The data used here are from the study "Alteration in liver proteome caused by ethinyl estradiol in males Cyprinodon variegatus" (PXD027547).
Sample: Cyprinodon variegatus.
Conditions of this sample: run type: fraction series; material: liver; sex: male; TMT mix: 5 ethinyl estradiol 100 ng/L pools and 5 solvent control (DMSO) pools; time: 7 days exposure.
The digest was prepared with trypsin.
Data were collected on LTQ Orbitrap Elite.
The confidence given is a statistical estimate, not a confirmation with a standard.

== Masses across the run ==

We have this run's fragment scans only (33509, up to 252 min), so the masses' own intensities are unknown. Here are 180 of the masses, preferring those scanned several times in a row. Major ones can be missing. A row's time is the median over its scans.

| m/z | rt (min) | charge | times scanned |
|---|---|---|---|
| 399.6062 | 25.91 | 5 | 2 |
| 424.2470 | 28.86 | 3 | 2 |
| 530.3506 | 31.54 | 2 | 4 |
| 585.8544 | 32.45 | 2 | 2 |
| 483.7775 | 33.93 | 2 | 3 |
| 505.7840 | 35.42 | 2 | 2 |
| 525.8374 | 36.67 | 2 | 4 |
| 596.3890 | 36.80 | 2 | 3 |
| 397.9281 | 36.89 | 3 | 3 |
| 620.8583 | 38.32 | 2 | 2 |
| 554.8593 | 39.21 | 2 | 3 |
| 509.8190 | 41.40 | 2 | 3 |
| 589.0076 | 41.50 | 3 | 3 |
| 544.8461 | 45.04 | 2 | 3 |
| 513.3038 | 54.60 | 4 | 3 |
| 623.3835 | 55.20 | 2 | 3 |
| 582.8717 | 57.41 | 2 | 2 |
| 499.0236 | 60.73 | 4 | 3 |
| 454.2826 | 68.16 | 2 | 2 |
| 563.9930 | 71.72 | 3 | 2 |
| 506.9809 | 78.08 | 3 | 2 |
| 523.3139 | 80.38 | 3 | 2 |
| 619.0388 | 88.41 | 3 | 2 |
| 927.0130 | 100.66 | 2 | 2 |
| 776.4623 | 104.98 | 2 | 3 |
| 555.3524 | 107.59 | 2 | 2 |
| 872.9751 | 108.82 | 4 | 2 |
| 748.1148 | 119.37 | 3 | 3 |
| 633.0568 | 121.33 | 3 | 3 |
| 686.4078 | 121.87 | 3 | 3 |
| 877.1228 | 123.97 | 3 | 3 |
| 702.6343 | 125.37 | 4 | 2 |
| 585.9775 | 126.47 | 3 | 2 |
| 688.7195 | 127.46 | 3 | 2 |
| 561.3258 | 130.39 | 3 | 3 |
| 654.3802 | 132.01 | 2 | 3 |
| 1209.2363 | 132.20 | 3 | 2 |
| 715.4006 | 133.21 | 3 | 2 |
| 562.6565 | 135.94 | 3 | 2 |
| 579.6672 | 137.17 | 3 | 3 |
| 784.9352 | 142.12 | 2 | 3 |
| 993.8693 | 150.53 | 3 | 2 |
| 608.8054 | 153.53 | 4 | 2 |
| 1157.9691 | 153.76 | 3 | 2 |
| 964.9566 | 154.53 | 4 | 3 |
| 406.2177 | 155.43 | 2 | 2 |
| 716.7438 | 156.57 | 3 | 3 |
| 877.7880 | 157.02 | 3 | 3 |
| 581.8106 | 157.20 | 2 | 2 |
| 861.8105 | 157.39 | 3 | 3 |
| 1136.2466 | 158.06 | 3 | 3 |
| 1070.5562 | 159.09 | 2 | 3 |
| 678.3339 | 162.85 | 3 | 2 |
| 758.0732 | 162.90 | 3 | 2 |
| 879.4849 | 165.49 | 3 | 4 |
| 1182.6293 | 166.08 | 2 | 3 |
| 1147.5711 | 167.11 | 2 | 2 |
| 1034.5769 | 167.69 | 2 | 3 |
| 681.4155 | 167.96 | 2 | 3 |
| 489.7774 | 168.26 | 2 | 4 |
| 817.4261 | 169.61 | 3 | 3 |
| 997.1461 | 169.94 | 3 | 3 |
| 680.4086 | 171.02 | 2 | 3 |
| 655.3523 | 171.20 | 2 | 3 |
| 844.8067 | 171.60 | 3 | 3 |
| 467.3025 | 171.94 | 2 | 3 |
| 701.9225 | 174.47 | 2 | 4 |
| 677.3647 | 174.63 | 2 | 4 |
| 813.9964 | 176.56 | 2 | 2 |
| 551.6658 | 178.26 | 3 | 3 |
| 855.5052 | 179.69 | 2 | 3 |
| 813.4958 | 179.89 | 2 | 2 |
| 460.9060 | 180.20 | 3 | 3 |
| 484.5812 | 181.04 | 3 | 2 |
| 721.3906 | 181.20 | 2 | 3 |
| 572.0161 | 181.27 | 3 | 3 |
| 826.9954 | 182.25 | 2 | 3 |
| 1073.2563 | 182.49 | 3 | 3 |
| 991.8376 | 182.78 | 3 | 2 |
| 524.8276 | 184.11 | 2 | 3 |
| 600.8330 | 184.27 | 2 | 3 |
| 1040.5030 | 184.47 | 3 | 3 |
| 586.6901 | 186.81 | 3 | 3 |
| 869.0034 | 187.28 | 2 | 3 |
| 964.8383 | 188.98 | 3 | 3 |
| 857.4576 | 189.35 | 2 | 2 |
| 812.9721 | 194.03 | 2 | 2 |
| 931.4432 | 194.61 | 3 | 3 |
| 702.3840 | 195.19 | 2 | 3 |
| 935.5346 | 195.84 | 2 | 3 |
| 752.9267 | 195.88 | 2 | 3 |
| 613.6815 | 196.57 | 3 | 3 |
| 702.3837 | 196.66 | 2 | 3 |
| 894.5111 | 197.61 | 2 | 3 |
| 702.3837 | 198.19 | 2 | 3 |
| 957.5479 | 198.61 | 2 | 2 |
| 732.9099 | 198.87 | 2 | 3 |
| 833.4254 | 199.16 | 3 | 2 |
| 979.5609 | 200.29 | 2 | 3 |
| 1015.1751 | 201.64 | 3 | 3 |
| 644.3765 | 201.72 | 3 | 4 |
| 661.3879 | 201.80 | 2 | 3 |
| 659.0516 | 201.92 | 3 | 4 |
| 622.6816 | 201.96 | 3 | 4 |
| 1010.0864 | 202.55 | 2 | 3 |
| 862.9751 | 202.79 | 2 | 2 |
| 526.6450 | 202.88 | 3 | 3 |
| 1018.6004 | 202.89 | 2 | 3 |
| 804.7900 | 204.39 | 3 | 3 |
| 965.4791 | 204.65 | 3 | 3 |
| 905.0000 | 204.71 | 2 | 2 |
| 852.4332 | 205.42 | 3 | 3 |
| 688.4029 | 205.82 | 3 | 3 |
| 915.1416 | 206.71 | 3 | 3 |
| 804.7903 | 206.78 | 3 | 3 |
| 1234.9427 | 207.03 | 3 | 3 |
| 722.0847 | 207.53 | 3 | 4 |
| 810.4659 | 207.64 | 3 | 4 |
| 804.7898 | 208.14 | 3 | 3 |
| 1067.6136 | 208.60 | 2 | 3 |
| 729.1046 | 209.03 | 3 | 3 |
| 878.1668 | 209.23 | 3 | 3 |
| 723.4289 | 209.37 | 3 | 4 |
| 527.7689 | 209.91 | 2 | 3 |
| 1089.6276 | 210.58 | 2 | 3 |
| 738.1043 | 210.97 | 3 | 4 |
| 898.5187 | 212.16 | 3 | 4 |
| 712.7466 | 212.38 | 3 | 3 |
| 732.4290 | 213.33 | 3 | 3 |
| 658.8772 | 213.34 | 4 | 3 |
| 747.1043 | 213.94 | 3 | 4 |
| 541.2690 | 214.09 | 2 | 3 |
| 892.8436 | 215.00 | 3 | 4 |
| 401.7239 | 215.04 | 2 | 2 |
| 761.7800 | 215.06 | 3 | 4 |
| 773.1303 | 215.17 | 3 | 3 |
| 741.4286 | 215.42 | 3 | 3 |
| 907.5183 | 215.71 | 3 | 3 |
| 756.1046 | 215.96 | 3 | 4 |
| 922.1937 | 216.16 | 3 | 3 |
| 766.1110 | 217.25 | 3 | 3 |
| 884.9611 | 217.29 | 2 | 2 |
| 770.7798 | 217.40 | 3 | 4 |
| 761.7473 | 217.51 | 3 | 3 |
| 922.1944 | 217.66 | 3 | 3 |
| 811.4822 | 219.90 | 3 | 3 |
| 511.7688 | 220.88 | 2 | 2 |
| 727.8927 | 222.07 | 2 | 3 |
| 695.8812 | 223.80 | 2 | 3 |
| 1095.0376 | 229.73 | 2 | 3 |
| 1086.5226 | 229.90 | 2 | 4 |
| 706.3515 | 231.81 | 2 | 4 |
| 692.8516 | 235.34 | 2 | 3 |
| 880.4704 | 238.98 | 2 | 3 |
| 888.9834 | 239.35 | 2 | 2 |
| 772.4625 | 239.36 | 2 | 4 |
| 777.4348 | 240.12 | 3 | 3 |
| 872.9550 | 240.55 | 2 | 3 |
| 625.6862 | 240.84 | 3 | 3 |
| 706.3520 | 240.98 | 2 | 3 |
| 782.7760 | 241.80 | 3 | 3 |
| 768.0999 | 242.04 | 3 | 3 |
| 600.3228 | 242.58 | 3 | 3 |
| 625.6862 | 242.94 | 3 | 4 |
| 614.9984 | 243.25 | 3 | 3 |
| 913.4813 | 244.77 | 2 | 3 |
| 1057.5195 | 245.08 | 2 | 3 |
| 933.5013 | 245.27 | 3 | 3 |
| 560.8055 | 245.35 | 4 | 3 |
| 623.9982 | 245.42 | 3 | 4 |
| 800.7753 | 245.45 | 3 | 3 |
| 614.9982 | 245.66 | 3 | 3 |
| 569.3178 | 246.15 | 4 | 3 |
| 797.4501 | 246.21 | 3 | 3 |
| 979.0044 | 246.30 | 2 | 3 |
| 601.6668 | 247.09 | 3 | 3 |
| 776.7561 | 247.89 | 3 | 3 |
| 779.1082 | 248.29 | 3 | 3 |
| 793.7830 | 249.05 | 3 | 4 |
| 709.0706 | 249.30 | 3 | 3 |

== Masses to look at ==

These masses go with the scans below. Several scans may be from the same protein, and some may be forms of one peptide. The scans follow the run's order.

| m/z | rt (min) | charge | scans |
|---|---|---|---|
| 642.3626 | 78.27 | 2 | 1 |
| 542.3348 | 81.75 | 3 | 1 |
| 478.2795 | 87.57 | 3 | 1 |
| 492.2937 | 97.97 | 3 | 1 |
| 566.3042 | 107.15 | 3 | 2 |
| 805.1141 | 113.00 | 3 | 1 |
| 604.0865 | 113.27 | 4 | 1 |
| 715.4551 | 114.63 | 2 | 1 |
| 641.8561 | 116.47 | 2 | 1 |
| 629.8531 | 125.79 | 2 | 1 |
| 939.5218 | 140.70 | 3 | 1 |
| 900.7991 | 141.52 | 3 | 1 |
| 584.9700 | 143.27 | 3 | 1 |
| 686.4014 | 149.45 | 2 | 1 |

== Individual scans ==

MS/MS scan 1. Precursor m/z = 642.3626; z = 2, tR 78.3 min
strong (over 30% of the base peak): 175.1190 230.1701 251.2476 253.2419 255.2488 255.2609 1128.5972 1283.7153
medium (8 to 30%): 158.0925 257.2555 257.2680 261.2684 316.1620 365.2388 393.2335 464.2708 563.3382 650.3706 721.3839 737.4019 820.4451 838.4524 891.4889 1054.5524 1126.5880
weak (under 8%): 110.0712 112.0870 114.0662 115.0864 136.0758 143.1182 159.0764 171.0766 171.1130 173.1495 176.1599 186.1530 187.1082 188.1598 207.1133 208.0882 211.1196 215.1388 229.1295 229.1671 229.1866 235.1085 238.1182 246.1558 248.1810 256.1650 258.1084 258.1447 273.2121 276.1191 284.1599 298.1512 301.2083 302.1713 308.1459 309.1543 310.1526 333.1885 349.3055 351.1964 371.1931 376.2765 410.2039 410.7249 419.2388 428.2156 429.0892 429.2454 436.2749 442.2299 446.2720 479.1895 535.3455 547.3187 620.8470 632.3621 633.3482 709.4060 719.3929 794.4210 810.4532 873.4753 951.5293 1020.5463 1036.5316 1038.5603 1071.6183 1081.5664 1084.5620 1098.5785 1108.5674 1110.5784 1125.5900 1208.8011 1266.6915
Annotation: {"175.1190": "y1 +R", "246.1558": "y2 +A", "333.1885": "y3 +S", "446.2720": "y4 +L", "547.3187": "y5 +T", "721.3839": "y7 +SS", "820.4451": "y8 +V", "410.7249": "y8++", "891.4889": "y9 +A", "393.2335": "b1 +[+229.1629]-Y", "464.2708": "b2 +A", "563.3382": "b3 +V", "650.3706": "b4 +S", "737.4019": "b5 +S", "838.4524": "b6 +T", "951.5293": "b7 +L", "1038.5603": "b8 +S", "158.0925": "y1-NH3", "229.1295": "y2-NH3", "316.1620": "y3-NH3", "429.2454": "y4-NH3", "873.4753": "y9-H2O", "632.3621": "b4-H2O", "719.3929": "b5-H2O", "1020.5463": "b8-H2O", "365.2388": "a1", "436.2749": "a2", "535.3455": "a3", "709.4060": "a5", "810.4532": "a6", "1283.7153": "precursor", "258.1084": "int(SST-H2O)", "258.1447": "int(AVS)", "276.1191": "int(SST)", "284.1599": "int(STL-H2O)", "302.1713": "int(STL)", "112.0870": "R-NH3 immonium", "136.0758": "Y immonium", "230.1701": "intact tag"}
Peptide candidates:
#1 [+229.1629]-YAVSSTLSAR - 99%
Source protein: MYG1 exonuclease (A0A3Q2CRR2)

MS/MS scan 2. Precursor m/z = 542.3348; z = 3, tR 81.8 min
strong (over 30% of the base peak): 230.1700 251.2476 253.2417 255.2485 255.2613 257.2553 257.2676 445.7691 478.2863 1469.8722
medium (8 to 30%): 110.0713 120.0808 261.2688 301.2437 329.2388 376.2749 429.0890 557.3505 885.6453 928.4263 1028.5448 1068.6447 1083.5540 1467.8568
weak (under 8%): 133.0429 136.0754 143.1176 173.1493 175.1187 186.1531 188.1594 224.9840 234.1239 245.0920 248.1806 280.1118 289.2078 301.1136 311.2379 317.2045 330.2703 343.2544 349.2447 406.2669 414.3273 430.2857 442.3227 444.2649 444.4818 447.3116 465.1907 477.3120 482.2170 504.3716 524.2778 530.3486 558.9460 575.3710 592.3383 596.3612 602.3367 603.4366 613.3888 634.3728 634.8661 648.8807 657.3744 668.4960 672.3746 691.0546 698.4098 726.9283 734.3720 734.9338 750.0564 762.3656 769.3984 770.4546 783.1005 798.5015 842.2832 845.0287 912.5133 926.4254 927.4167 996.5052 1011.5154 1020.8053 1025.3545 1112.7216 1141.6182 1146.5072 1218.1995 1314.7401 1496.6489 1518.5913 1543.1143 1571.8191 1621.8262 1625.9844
Annotation: {"376.2749": "y1 +K[+229.1629]", "596.3612": "y3 +GY", "477.3120": "y4++ +K[+229.1629]", "1068.6447": "y5 +D", "592.3383": "y6++ +N[+0.9840]", "648.8807": "y7++ +I", "329.2388": "b1 +[+229.1629]-V", "442.3227": "b2 +I", "557.3505": "b3 +N[+0.9840]", "672.3746": "b4 +D", "301.2437": "a1", "414.3273": "a2", "136.0754": "Y immonium", "230.1700": "intact tag"}
Peptide candidates:
#1 [+229.1629]-VIN[+0.9840]DK[+229.1629]GYK[+229.1629] - 85%
Source protein: UDP-glucuronosyltransferase (A0A3Q2DCU6)

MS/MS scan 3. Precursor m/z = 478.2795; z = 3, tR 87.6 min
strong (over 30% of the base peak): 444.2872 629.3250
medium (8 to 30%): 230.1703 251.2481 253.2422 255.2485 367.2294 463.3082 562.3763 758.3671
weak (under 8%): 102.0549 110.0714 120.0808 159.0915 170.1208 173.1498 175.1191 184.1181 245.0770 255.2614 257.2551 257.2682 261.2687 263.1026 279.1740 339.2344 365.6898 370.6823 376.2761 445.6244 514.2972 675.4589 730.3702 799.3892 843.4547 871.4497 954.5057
Annotation: {"376.2761": "y1 +K[+229.1629]", "463.3082": "y2 +S", "562.3763": "y3 +V", "675.4589": "y4 +L", "367.2294": "b1 +[+229.1629]-H", "184.1181": "b1++", "514.2972": "b2 +F", "629.3250": "b3 +D", "758.3671": "b4 +E", "871.4497": "b5 +L", "370.6823": "b4-H2O++", "339.2344": "a1", "730.3702": "a4", "843.4547": "a5", "245.0770": "int(DE)", "263.1026": "int(FD)", "102.0549": "E immonium", "110.0714": "H immonium", "120.0808": "F immonium", "230.1703": "intact tag"}
Peptide candidates:
#1 [+229.1629]-HFDELVSK[+229.1629] - 99%
Source protein: UDP-glucuronosyltransferase (A0A3Q2DCU6)

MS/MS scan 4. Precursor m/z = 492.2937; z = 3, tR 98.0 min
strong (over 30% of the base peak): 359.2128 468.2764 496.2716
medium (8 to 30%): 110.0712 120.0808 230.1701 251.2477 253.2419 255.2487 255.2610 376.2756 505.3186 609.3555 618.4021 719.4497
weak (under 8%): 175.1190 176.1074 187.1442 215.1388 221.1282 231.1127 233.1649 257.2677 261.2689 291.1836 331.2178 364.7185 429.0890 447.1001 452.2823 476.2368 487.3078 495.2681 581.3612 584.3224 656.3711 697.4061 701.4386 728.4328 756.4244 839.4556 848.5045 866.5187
Annotation: {"376.2756": "y1 +K[+229.1629]", "505.3186": "y2 +E", "618.4021": "y3 +L", "719.4497": "y4 +T", "866.5187": "y5 +F", "359.2128": "b1 +[+229.1629]-E", "496.2716": "b2 +H", "609.3555": "b3 +L", "756.4244": "b4 +F", "487.3078": "y2-H2O", "701.4386": "y4-H2O", "848.5045": "y5-H2O", "839.4556": "b5-H2O", "331.2178": "a1", "468.2764": "a2", "581.3612": "a3", "728.4328": "a4", "187.1442": "int(TL-CO)", "215.1388": "int(TL)", "110.0712": "H immonium", "120.0808": "F immonium", "230.1701": "intact tag"}
Peptide candidates:
#1 [+229.1629]-EHLFTLEK[+229.1629] - 99%
Source protein: MYG1 exonuclease (A0A3Q2CRR2)

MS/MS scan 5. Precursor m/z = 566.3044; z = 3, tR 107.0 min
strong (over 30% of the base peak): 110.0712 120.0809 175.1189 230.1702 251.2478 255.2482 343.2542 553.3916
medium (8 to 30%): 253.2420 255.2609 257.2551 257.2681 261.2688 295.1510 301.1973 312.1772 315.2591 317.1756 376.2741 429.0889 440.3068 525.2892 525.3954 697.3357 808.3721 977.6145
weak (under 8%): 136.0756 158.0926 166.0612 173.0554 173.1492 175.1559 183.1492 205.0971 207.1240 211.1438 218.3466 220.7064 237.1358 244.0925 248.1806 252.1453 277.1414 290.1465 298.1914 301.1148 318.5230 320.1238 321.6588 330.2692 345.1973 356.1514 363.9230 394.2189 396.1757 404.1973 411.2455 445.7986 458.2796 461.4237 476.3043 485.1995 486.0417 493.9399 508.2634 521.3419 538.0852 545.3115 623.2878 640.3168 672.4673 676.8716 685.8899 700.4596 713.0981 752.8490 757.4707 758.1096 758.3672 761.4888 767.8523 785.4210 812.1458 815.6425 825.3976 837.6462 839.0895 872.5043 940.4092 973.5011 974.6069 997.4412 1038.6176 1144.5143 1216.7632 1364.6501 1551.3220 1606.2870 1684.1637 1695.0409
Annotation: {"175.1189": "y1 +R", "312.1772": "y2 +H", "411.2455": "y3 +V", "525.2892": "y4 +N", "640.3168": "y5 +D", "697.3357": "y6 +G", "825.3976": "y7 +Q", "997.4412": "y9 +GD", "1144.5143": "y10 +F", "343.2542": "b1 +[+229.1629]-L", "440.3068": "b2 +P", "553.3916": "b3 +L", "700.4596": "b4 +F", "872.5043": "b6 +GD", "158.0926": "y1-NH3", "295.1510": "y2-NH3", "394.2189": "y3-NH3", "508.2634": "y4-NH3", "623.2878": "y5-NH3", "808.3721": "y7-NH3", "404.1973": "y7-H2O++", "315.2591": "a1", "525.3954": "a3", "672.4673": "a4", "173.0554": "int(GD)", "183.1492": "int(PL-CO)", "205.0971": "int(FG)", "211.1438": "int(PL)", "237.1358": "int(VH)", "244.0925": "int(DQ)", "301.1148": "int(GDQ)", "320.1238": "int(FGD)", "110.0712": "H immonium", "120.0809": "F immonium", "230.1702": "intact tag"}
Peptide candidates:
#1 [+229.1629]-LPLFGDQGDNVHR - 99%
Source protein: UDP-glucuronosyltransferase (A0A3Q2DCU6)

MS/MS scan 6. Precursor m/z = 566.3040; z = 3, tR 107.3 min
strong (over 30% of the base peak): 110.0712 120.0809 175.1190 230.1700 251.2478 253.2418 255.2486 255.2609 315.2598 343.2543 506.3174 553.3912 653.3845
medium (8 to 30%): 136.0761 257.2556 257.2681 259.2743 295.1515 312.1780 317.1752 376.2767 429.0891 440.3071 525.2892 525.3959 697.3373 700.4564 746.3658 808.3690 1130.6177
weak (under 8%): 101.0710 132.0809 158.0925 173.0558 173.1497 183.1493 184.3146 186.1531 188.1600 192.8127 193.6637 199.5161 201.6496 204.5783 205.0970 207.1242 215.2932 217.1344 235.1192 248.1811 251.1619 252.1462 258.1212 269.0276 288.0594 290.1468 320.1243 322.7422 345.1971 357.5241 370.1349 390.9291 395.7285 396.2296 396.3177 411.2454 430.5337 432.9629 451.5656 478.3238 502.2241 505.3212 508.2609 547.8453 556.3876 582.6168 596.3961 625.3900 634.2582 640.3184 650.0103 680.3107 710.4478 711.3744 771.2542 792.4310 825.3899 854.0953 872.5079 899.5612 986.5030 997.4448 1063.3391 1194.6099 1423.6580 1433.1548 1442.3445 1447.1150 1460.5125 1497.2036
The same precursor as scan 5 and at about the same time. Shared peaks include scan 5's y1, y2, y3, y4, y5, y6, y7 and y9.
Annotation: {"175.1190": "y1 +R", "312.1780": "y2 +H", "411.2454": "y3 +V", "525.2892": "y4 +N", "640.3184": "y5 +D", "697.3373": "y6 +G", "825.3899": "y7 +Q", "997.4448": "y9 +GD", "343.2543": "b1 +[+229.1629]-L", "440.3071": "b2 +P", "553.3912": "b3 +L", "700.4564": "b4 +F", "872.5079": "b6 +GD", "158.0925": "y1-NH3", "295.1515": "y2-NH3", "508.2609": "y4-NH3", "680.3107": "y6-NH3", "808.3690": "y7-NH3", "315.2598": "a1", "525.3959": "a3", "173.0558": "int(GD)", "205.0970": "int(FG)", "320.1243": "int(FGD)", "101.0710": "Q immonium", "110.0712": "H immonium", "120.0809": "F immonium", "230.1700": "intact tag"}
Peptide candidates:
#1 [+229.1629]-LPLFGDQGDNVHR - 99%
Source protein: UDP-glucuronosyltransferase (A0A3Q2DCU6)

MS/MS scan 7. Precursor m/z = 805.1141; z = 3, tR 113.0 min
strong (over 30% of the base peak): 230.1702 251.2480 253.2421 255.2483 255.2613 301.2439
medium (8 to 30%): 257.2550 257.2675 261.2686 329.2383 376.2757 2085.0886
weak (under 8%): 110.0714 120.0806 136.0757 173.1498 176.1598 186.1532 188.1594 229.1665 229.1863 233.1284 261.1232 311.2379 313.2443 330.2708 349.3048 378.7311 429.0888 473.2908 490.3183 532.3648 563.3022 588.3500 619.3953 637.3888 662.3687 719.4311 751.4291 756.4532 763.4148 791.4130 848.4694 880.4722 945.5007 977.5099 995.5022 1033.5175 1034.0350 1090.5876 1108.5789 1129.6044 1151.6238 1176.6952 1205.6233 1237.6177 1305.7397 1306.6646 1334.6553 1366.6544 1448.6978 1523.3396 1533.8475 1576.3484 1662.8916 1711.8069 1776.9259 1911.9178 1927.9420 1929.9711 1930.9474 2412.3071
Annotation: {"376.2757": "y1 +K[+229.1629]", "490.3183": "y2 +N", "637.3888": "y3 +F", "751.4291": "y4 +N", "880.4722": "y5 +E", "995.5022": "y6 +D", "1108.5789": "y7 +L", "1237.6177": "y8 +E", "1366.6544": "y9 +E", "2085.0886": "y13", "329.2383": "b1 +[+229.1629]-V", "1176.6952": "b6", "1305.7397": "b7 +E", "1533.8475": "b9 +LD", "1662.8916": "b10 +E", "1776.9259": "b11 +N", "473.2908": "y2-NH3", "1090.5876": "y7-H2O", "1034.0350": "y13-H2O++", "301.2439": "a1", "588.3500": "int(TK[+229.1629]E)", "719.4311": "int(PYTK[+229.1629])", "848.4694": "int(PYTK[+229.1629]E)", "977.5099": "int(PYTK[+229.1629]EE)", "120.0806": "F immonium", "136.0757": "Y immonium", "230.1702": "intact tag"}
Peptide candidates:
#1 [+229.1629]-VPYTK[+229.1629]EELDENFNK[+229.1629] - 99%
Source protein: UDP-glucuronosyltransferase (A0A3Q2DCU6)

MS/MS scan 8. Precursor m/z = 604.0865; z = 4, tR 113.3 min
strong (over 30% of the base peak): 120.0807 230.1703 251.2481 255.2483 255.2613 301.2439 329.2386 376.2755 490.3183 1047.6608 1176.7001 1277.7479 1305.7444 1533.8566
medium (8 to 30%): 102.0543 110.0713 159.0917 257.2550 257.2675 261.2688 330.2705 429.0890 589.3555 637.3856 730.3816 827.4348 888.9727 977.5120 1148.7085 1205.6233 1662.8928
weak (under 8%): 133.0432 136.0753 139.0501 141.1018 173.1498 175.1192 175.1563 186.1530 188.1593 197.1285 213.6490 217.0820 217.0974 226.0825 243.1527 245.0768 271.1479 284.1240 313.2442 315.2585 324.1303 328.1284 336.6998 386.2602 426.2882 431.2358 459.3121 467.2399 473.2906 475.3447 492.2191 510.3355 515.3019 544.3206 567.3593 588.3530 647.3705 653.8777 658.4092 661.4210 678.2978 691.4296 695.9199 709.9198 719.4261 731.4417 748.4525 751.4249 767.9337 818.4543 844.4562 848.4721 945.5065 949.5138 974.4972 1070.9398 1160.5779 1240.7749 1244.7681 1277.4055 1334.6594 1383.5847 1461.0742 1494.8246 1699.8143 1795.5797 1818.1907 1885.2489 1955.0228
Same neutral mass as scan 7, in a different charge state and at about the same time. Recurring here: that scan's b6, b7, b9, b10, y1, y2, y3 and y4.
Annotation: {"376.2755": "y1 +K[+229.1629]", "490.3183": "y2 +N", "637.3856": "y3 +F", "751.4249": "y4 +N", "329.2386": "b1 +[+229.1629]-V", "426.2882": "b2 +P", "589.3555": "b3 +Y", "1047.6608": "b5 +TK[+229.1629]", "1176.7001": "b6 +E", "1305.7444": "b7 +E", "709.9198": "b8++ +L", "1533.8566": "b9 +D", "1662.8928": "b10 +E", "888.9727": "b11++ +N", "473.2906": "y2-NH3", "301.2439": "a1", "1148.7085": "a6", "1277.7479": "a7", "217.0820": "int(DE-CO)", "245.0768": "int(DE)", "459.3121": "int(TK[+229.1629])", "588.3530": "int(TK[+229.1629]E)", "719.4261": "int(PYTK[+229.1629])", "848.4721": "int(PYTK[+229.1629]E)", "977.5120": "int(PYTK[+229.1629]EE)", "102.0543": "E immonium", "120.0807": "F immonium", "136.0753": "Y immonium", "230.1703": "intact tag"}
Peptide candidates:
#1 [+229.1629]-VPYTK[+229.1629]EELDENFNK[+229.1629] - 99%
Source protein: UDP-glucuronosyltransferase (A0A3Q2DCU6)

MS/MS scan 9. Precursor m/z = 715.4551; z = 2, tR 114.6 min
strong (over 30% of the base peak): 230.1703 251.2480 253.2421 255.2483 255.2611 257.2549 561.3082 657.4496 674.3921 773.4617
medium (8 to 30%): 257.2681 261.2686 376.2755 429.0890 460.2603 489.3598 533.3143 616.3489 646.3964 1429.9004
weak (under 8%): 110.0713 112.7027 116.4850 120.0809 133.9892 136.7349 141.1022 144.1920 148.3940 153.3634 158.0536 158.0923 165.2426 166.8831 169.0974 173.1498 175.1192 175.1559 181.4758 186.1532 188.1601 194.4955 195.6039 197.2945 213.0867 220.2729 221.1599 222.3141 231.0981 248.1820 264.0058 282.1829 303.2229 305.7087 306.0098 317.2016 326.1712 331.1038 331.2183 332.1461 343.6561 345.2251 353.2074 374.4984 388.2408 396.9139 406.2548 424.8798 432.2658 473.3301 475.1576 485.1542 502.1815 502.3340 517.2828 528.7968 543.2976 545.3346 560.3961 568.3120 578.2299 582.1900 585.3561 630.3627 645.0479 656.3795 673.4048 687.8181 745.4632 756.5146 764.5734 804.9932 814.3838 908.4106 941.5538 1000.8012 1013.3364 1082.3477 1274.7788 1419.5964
Annotation: {"376.2755": "y1 +K[+229.1629]", "489.3598": "y2 +L", "560.3961": "y3 +A", "657.4496": "y4 +P", "756.5146": "y5 +V", "331.2183": "b1 +[+229.1629]-T", "460.2603": "b2 +E", "561.3082": "b3 +T", "674.3921": "b4 +L", "773.4617": "b5 +V", "941.5538": "b7 +PA", "543.2976": "b3-H2O", "656.3795": "b4-H2O", "303.2229": "a1", "432.2658": "a2", "533.3143": "a3", "646.3964": "a4", "745.4632": "a5", "1429.9004": "precursor", "282.1829": "int(PAL)", "230.1703": "intact tag"}
Peptide candidates:
#1 [+229.1629]-TETLVPALK[+229.1629] - 99%
Source protein: UDP-glucuronosyltransferase (A0A3Q2DCU6)

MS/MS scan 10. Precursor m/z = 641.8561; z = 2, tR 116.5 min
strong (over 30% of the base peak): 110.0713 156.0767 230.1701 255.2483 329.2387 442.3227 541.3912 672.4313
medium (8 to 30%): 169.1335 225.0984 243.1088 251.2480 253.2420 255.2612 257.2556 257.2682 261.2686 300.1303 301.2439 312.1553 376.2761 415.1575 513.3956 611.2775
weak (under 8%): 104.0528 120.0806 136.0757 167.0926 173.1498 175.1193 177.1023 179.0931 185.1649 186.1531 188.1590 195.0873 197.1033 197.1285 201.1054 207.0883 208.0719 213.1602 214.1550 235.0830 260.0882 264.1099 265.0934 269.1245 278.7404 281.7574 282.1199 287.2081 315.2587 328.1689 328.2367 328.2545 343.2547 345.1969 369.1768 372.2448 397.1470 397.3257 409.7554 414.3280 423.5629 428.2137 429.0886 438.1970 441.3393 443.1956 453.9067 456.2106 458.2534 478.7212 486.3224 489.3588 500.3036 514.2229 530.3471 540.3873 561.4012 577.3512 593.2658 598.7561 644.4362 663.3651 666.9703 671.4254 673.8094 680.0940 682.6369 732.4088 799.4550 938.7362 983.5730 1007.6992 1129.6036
Annotation: {"156.0767": "y1 +H", "243.1088": "y2 +S", "300.1303": "y3 +G", "415.1575": "y4 +D", "514.2229": "y5 +V", "611.2775": "y6 +P", "329.2387": "b1 +[+229.1629]-V", "442.3227": "b2 +L", "541.3912": "b3 +V", "672.4313": "b4 +M", "983.5730": "b7 +PVD", "225.0984": "y2-H2O", "282.1199": "y3-H2O", "397.1470": "y4-H2O", "593.2658": "y6-H2O", "301.2439": "a1", "414.3280": "a2", "513.3956": "a3", "644.4362": "a4", "169.1335": "int(PV-CO)", "185.1649": "int(LV-CO)", "197.1285": "int(PV)", "213.1602": "int(LV)", "260.0882": "int(DGS)", "312.1553": "int(PVD)", "328.1689": "int(VMP)", "369.1768": "int(PVDG)", "443.1956": "int(MPVD)", "456.2106": "int(PVDGS)", "104.0528": "M immonium", "110.0713": "H immonium", "230.1701": "intact tag"}
Peptide candidates:
#1 [+229.1629]-VLVMPVDGSH - 99%
Source protein: UDP-glucuronosyltransferase (A0A3Q2DCU6)

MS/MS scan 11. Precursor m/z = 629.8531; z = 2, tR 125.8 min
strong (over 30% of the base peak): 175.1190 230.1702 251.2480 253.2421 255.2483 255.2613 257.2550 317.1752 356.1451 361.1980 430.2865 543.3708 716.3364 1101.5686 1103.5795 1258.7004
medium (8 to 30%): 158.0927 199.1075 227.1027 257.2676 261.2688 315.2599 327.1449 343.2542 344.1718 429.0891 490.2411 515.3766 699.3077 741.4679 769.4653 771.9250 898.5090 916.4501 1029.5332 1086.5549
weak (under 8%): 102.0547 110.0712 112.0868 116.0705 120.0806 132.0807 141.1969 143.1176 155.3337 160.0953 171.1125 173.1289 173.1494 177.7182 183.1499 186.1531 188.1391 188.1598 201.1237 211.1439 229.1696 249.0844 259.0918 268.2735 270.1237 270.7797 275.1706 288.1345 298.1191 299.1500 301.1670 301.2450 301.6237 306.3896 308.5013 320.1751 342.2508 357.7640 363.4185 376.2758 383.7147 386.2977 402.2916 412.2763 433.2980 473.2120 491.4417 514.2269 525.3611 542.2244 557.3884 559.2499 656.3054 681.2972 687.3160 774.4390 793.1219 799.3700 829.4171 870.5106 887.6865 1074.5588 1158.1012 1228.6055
Annotation: {"175.1190": "y1 +R", "361.1980": "y2 +W", "490.2411": "y3 +E", "716.3364": "y5 +PE", "829.4171": "y6 +L", "916.4501": "y7 +S", "343.2542": "b1 +[+229.1629]-L", "430.2865": "b2 +S", "543.3708": "b3 +L", "769.4653": "b5 +PE", "898.5090": "b6 +E", "158.0927": "y1-NH3", "344.1718": "y2-NH3", "473.2120": "y3-NH3", "699.3077": "y5-NH3", "412.2763": "b2-H2O", "525.3611": "b3-H2O", "315.2599": "a1", "402.2916": "a2", "515.3766": "a3", "741.4679": "a5", "870.5106": "a6", "1258.7004": "precursor", "356.1451": "int(PEE)", "542.2244": "int(PEEW)", "102.0547": "E immonium", "112.0868": "R-NH3 immonium", "230.1702": "intact tag"}
Peptide candidates:
#1 [+229.1629]-LSLPEEWR - 99%
Source protein: MYG1 exonuclease (A0A3Q2CRR2)

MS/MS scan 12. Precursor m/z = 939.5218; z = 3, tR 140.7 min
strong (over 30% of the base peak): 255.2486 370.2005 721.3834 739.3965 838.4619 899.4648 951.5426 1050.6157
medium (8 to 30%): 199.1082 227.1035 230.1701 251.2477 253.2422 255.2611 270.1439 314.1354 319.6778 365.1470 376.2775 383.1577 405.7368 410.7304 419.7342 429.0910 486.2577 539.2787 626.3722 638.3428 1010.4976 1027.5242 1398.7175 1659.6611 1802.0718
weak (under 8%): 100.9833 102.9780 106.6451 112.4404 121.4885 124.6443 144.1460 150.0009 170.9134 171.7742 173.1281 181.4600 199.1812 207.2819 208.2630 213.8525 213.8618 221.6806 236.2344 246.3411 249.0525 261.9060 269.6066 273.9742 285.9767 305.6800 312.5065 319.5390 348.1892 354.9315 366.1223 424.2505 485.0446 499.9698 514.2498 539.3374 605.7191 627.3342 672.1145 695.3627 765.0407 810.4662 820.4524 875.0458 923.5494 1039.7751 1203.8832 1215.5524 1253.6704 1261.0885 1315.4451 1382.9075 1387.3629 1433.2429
Annotation: {"376.2775": "y1 +K[+229.1629]", "539.3374": "y2 +Y", "626.3722": "y3 +S", "899.4648": "y6 +GSE", "1027.5242": "y7 +Q", "424.2505": "b2 +[+229.1629]-GH", "539.2787": "b3 +D", "270.1439": "b3++", "638.3428": "b4 +V", "319.6778": "b4++", "739.3965": "b5 +T", "370.2005": "b5++", "838.4619": "b6 +V", "419.7342": "b6++", "951.5426": "b7 +L", "1050.6157": "b8 +V", "1010.4976": "y7-NH3", "721.3834": "b5-H2O", "820.4524": "b6-H2O", "410.7304": "b6-H2O++", "810.4662": "a6", "923.5494": "a7", "199.1082": "int(PE-CO)", "227.1035": "int(PE)", "314.1354": "int(PES)", "514.2498": "int(PESSL)", "627.3342": "int(PESSLL)", "230.1701": "intact tag"}
Peptide candidates:
#1 [+229.1629]-GHDVTVLVPESSLLIQGSESYK[+229.1629] - 99%
Source protein: UDP-glucuronosyltransferase (A0A3Q2DCU6)

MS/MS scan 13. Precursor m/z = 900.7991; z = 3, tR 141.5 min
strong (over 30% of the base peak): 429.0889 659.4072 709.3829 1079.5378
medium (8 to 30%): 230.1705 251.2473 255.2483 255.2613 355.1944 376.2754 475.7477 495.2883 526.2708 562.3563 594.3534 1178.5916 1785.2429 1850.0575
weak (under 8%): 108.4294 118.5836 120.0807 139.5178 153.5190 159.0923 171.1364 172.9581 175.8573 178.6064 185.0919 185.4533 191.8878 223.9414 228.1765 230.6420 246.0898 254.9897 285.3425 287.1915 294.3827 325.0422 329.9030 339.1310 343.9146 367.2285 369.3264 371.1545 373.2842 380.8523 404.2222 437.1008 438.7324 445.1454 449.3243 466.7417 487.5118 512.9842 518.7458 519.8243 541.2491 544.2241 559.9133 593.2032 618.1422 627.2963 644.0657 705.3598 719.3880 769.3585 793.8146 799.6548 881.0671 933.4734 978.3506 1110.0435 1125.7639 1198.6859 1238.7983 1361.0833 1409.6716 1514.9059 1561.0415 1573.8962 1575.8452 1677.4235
Annotation: {"376.2754": "y1 +K[+229.1629]", "562.3563": "y2 +W", "659.4072": "y3 +P", "438.7324": "y5++ +GC[+57.0215]", "933.4734": "y6 +G", "705.3598": "y10++", "367.2285": "b1 +[+229.1629]-H", "495.2883": "b2 +Q", "594.3534": "b3 +V", "709.3829": "b4 +D", "355.1944": "b4++", "475.7477": "b7++ +PSG", "1079.5378": "b8 +E", "1178.5916": "b9 +V", "466.7417": "b7-H2O++", "185.0919": "int(PS)", "371.1545": "int(PSGE)", "120.0807": "F immonium", "159.0923": "W immonium", "230.1705": "intact tag"}
Peptide candidates:
#1 [+229.1629]-HQVDPSGEVLLFSEGGC[+57.0215]PWK[+229.1629] - 99%
Source protein: MYG1 exonuclease (A0A3Q2CRR2)

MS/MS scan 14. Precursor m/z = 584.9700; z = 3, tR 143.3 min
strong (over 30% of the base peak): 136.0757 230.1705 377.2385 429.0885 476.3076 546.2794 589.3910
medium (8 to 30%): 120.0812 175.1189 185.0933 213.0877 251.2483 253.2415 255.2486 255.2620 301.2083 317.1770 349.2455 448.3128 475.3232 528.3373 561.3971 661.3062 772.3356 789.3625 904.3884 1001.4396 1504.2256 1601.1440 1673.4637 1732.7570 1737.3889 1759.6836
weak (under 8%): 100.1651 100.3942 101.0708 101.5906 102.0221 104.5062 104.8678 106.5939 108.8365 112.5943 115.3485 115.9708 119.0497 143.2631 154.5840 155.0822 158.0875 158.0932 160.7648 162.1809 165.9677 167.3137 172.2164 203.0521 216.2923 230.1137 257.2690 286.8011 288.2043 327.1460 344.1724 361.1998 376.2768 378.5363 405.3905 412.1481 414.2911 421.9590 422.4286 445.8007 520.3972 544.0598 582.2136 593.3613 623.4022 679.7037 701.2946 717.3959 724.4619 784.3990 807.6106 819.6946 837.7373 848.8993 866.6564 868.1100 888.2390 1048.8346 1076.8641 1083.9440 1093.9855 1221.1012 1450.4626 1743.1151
Annotation: {"175.1189": "y1 +R", "361.1998": "y2 +W", "546.2794": "y4 +GQ", "661.3062": "y5 +N[+0.9840]", "789.3625": "y6 +Q", "904.3884": "y7 +D", "1001.4396": "y8 +P", "377.2385": "b1 +[+229.1629]-F", "476.3076": "b2 +V", "589.3910": "b3 +L", "158.0932": "y1-NH3", "344.1724": "y2-NH3", "772.3356": "y6-NH3", "349.2455": "a1", "448.3128": "a2", "561.3971": "a3", "185.0933": "int(PD-CO)", "213.0877": "int(PD)", "101.0708": "Q immonium", "120.0812": "F immonium", "136.0757": "Y immonium", "230.1705": "intact tag"}
Peptide candidates:
#1 [+229.1629]-FVLYPDQN[+0.9840]GQWR - 99%
Source protein: MYG1 exonuclease (A0A3Q2CRR2)

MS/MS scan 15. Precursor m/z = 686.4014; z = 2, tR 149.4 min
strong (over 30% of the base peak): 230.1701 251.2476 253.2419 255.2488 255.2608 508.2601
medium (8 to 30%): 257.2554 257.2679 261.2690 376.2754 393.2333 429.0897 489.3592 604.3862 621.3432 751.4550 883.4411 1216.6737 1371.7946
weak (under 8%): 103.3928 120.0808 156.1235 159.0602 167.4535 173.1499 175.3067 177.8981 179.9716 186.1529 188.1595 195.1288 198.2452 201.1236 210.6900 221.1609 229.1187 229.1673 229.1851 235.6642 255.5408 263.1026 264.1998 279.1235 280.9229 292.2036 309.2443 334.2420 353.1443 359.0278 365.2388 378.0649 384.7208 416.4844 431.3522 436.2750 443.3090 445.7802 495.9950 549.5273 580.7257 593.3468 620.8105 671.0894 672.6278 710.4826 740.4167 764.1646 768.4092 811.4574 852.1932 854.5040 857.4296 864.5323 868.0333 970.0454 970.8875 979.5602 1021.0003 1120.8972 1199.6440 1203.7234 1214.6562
Annotation: {"376.2754": "y1 +K[+229.1629]", "489.3592": "y2 +L", "604.3862": "y3 +D", "751.4550": "y4 +F", "864.5323": "y5 +I", "979.5602": "y6 +D", "393.2333": "b1 +[+229.1629]-Y", "508.2601": "b2 +D", "621.3432": "b3 +I", "768.4092": "b4 +F", "883.4411": "b5 +D", "365.2388": "a1", "593.3468": "a3", "740.4167": "a4", "1371.7946": "precursor", "120.0808": "F immonium", "230.1701": "intact tag"}
Peptide candidates:
#1 [+229.1629]-YDIFDLK[+229.1629] - 99%
Source protein: UDP-glucuronosyltransferase (A0A3Q2DCU6)

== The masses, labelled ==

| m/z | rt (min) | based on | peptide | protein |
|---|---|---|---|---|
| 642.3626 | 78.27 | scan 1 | [+229.1629]-YAVSSTLSAR | MYG1 exonuclease (A0A3Q2CRR2) |
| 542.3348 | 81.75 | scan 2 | [+229.1629]-VIN[+0.9840]DK[+229.1629]GYK[+229.1629] | UDP-glucuronosyltransferase (A0A3Q2DCU6) |
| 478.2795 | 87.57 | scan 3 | [+229.1629]-HFDELVSK[+229.1629] | UDP-glucuronosyltransferase (A0A3Q2DCU6) |
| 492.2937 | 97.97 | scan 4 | [+229.1629]-EHLFTLEK[+229.1629] | MYG1 exonuclease (A0A3Q2CRR2) |
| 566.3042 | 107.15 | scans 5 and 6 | [+229.1629]-LPLFGDQGDNVHR | UDP-glucuronosyltransferase (A0A3Q2DCU6) |
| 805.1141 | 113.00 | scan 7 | [+229.1629]-VPYTK[+229.1629]EELDENFNK[+229.1629] | UDP-glucuronosyltransferase (A0A3Q2DCU6) |
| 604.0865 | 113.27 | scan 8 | [+229.1629]-VPYTK[+229.1629]EELDENFNK[+229.1629] | UDP-glucuronosyltransferase (A0A3Q2DCU6) |
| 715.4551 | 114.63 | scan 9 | [+229.1629]-TETLVPALK[+229.1629] | UDP-glucuronosyltransferase (A0A3Q2DCU6) |
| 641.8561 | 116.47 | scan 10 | [+229.1629]-VLVMPVDGSH | UDP-glucuronosyltransferase (A0A3Q2DCU6) |
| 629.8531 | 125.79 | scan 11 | [+229.1629]-LSLPEEWR | MYG1 exonuclease (A0A3Q2CRR2) |
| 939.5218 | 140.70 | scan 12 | [+229.1629]-GHDVTVLVPESSLLIQGSESYK[+229.1629] | UDP-glucuronosyltransferase (A0A3Q2DCU6) |
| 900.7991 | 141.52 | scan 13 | [+229.1629]-HQVDPSGEVLLFSEGGC[+57.0215]PWK[+229.1629] | MYG1 exonuclease (A0A3Q2CRR2) |
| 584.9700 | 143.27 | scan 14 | [+229.1629]-FVLYPDQN[+0.9840]GQWR | MYG1 exonuclease (A0A3Q2CRR2) |
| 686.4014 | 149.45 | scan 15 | [+229.1629]-YDIFDLK[+229.1629] | UDP-glucuronosyltransferase (A0A3Q2DCU6) |

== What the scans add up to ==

- Scans 1, 4, 11, 13 and 14: 5 peptides of MYG1 exonuclease (A0A3Q2CRR2). These scans cover residues 208-217, 273-300, 310-321 and 336-343 of its 397 residues.
- Scans 2, 3, 5, 6, 7, 8, 9, 10, 12 and 15: 8 peptides of UDP-glucuronosyltransferase (A0A3Q2DCU6). These scans cover residues 29-38, 53-74, 80-93, 228-235, 390-402, 412-427 and 429-436 of its 527 residues.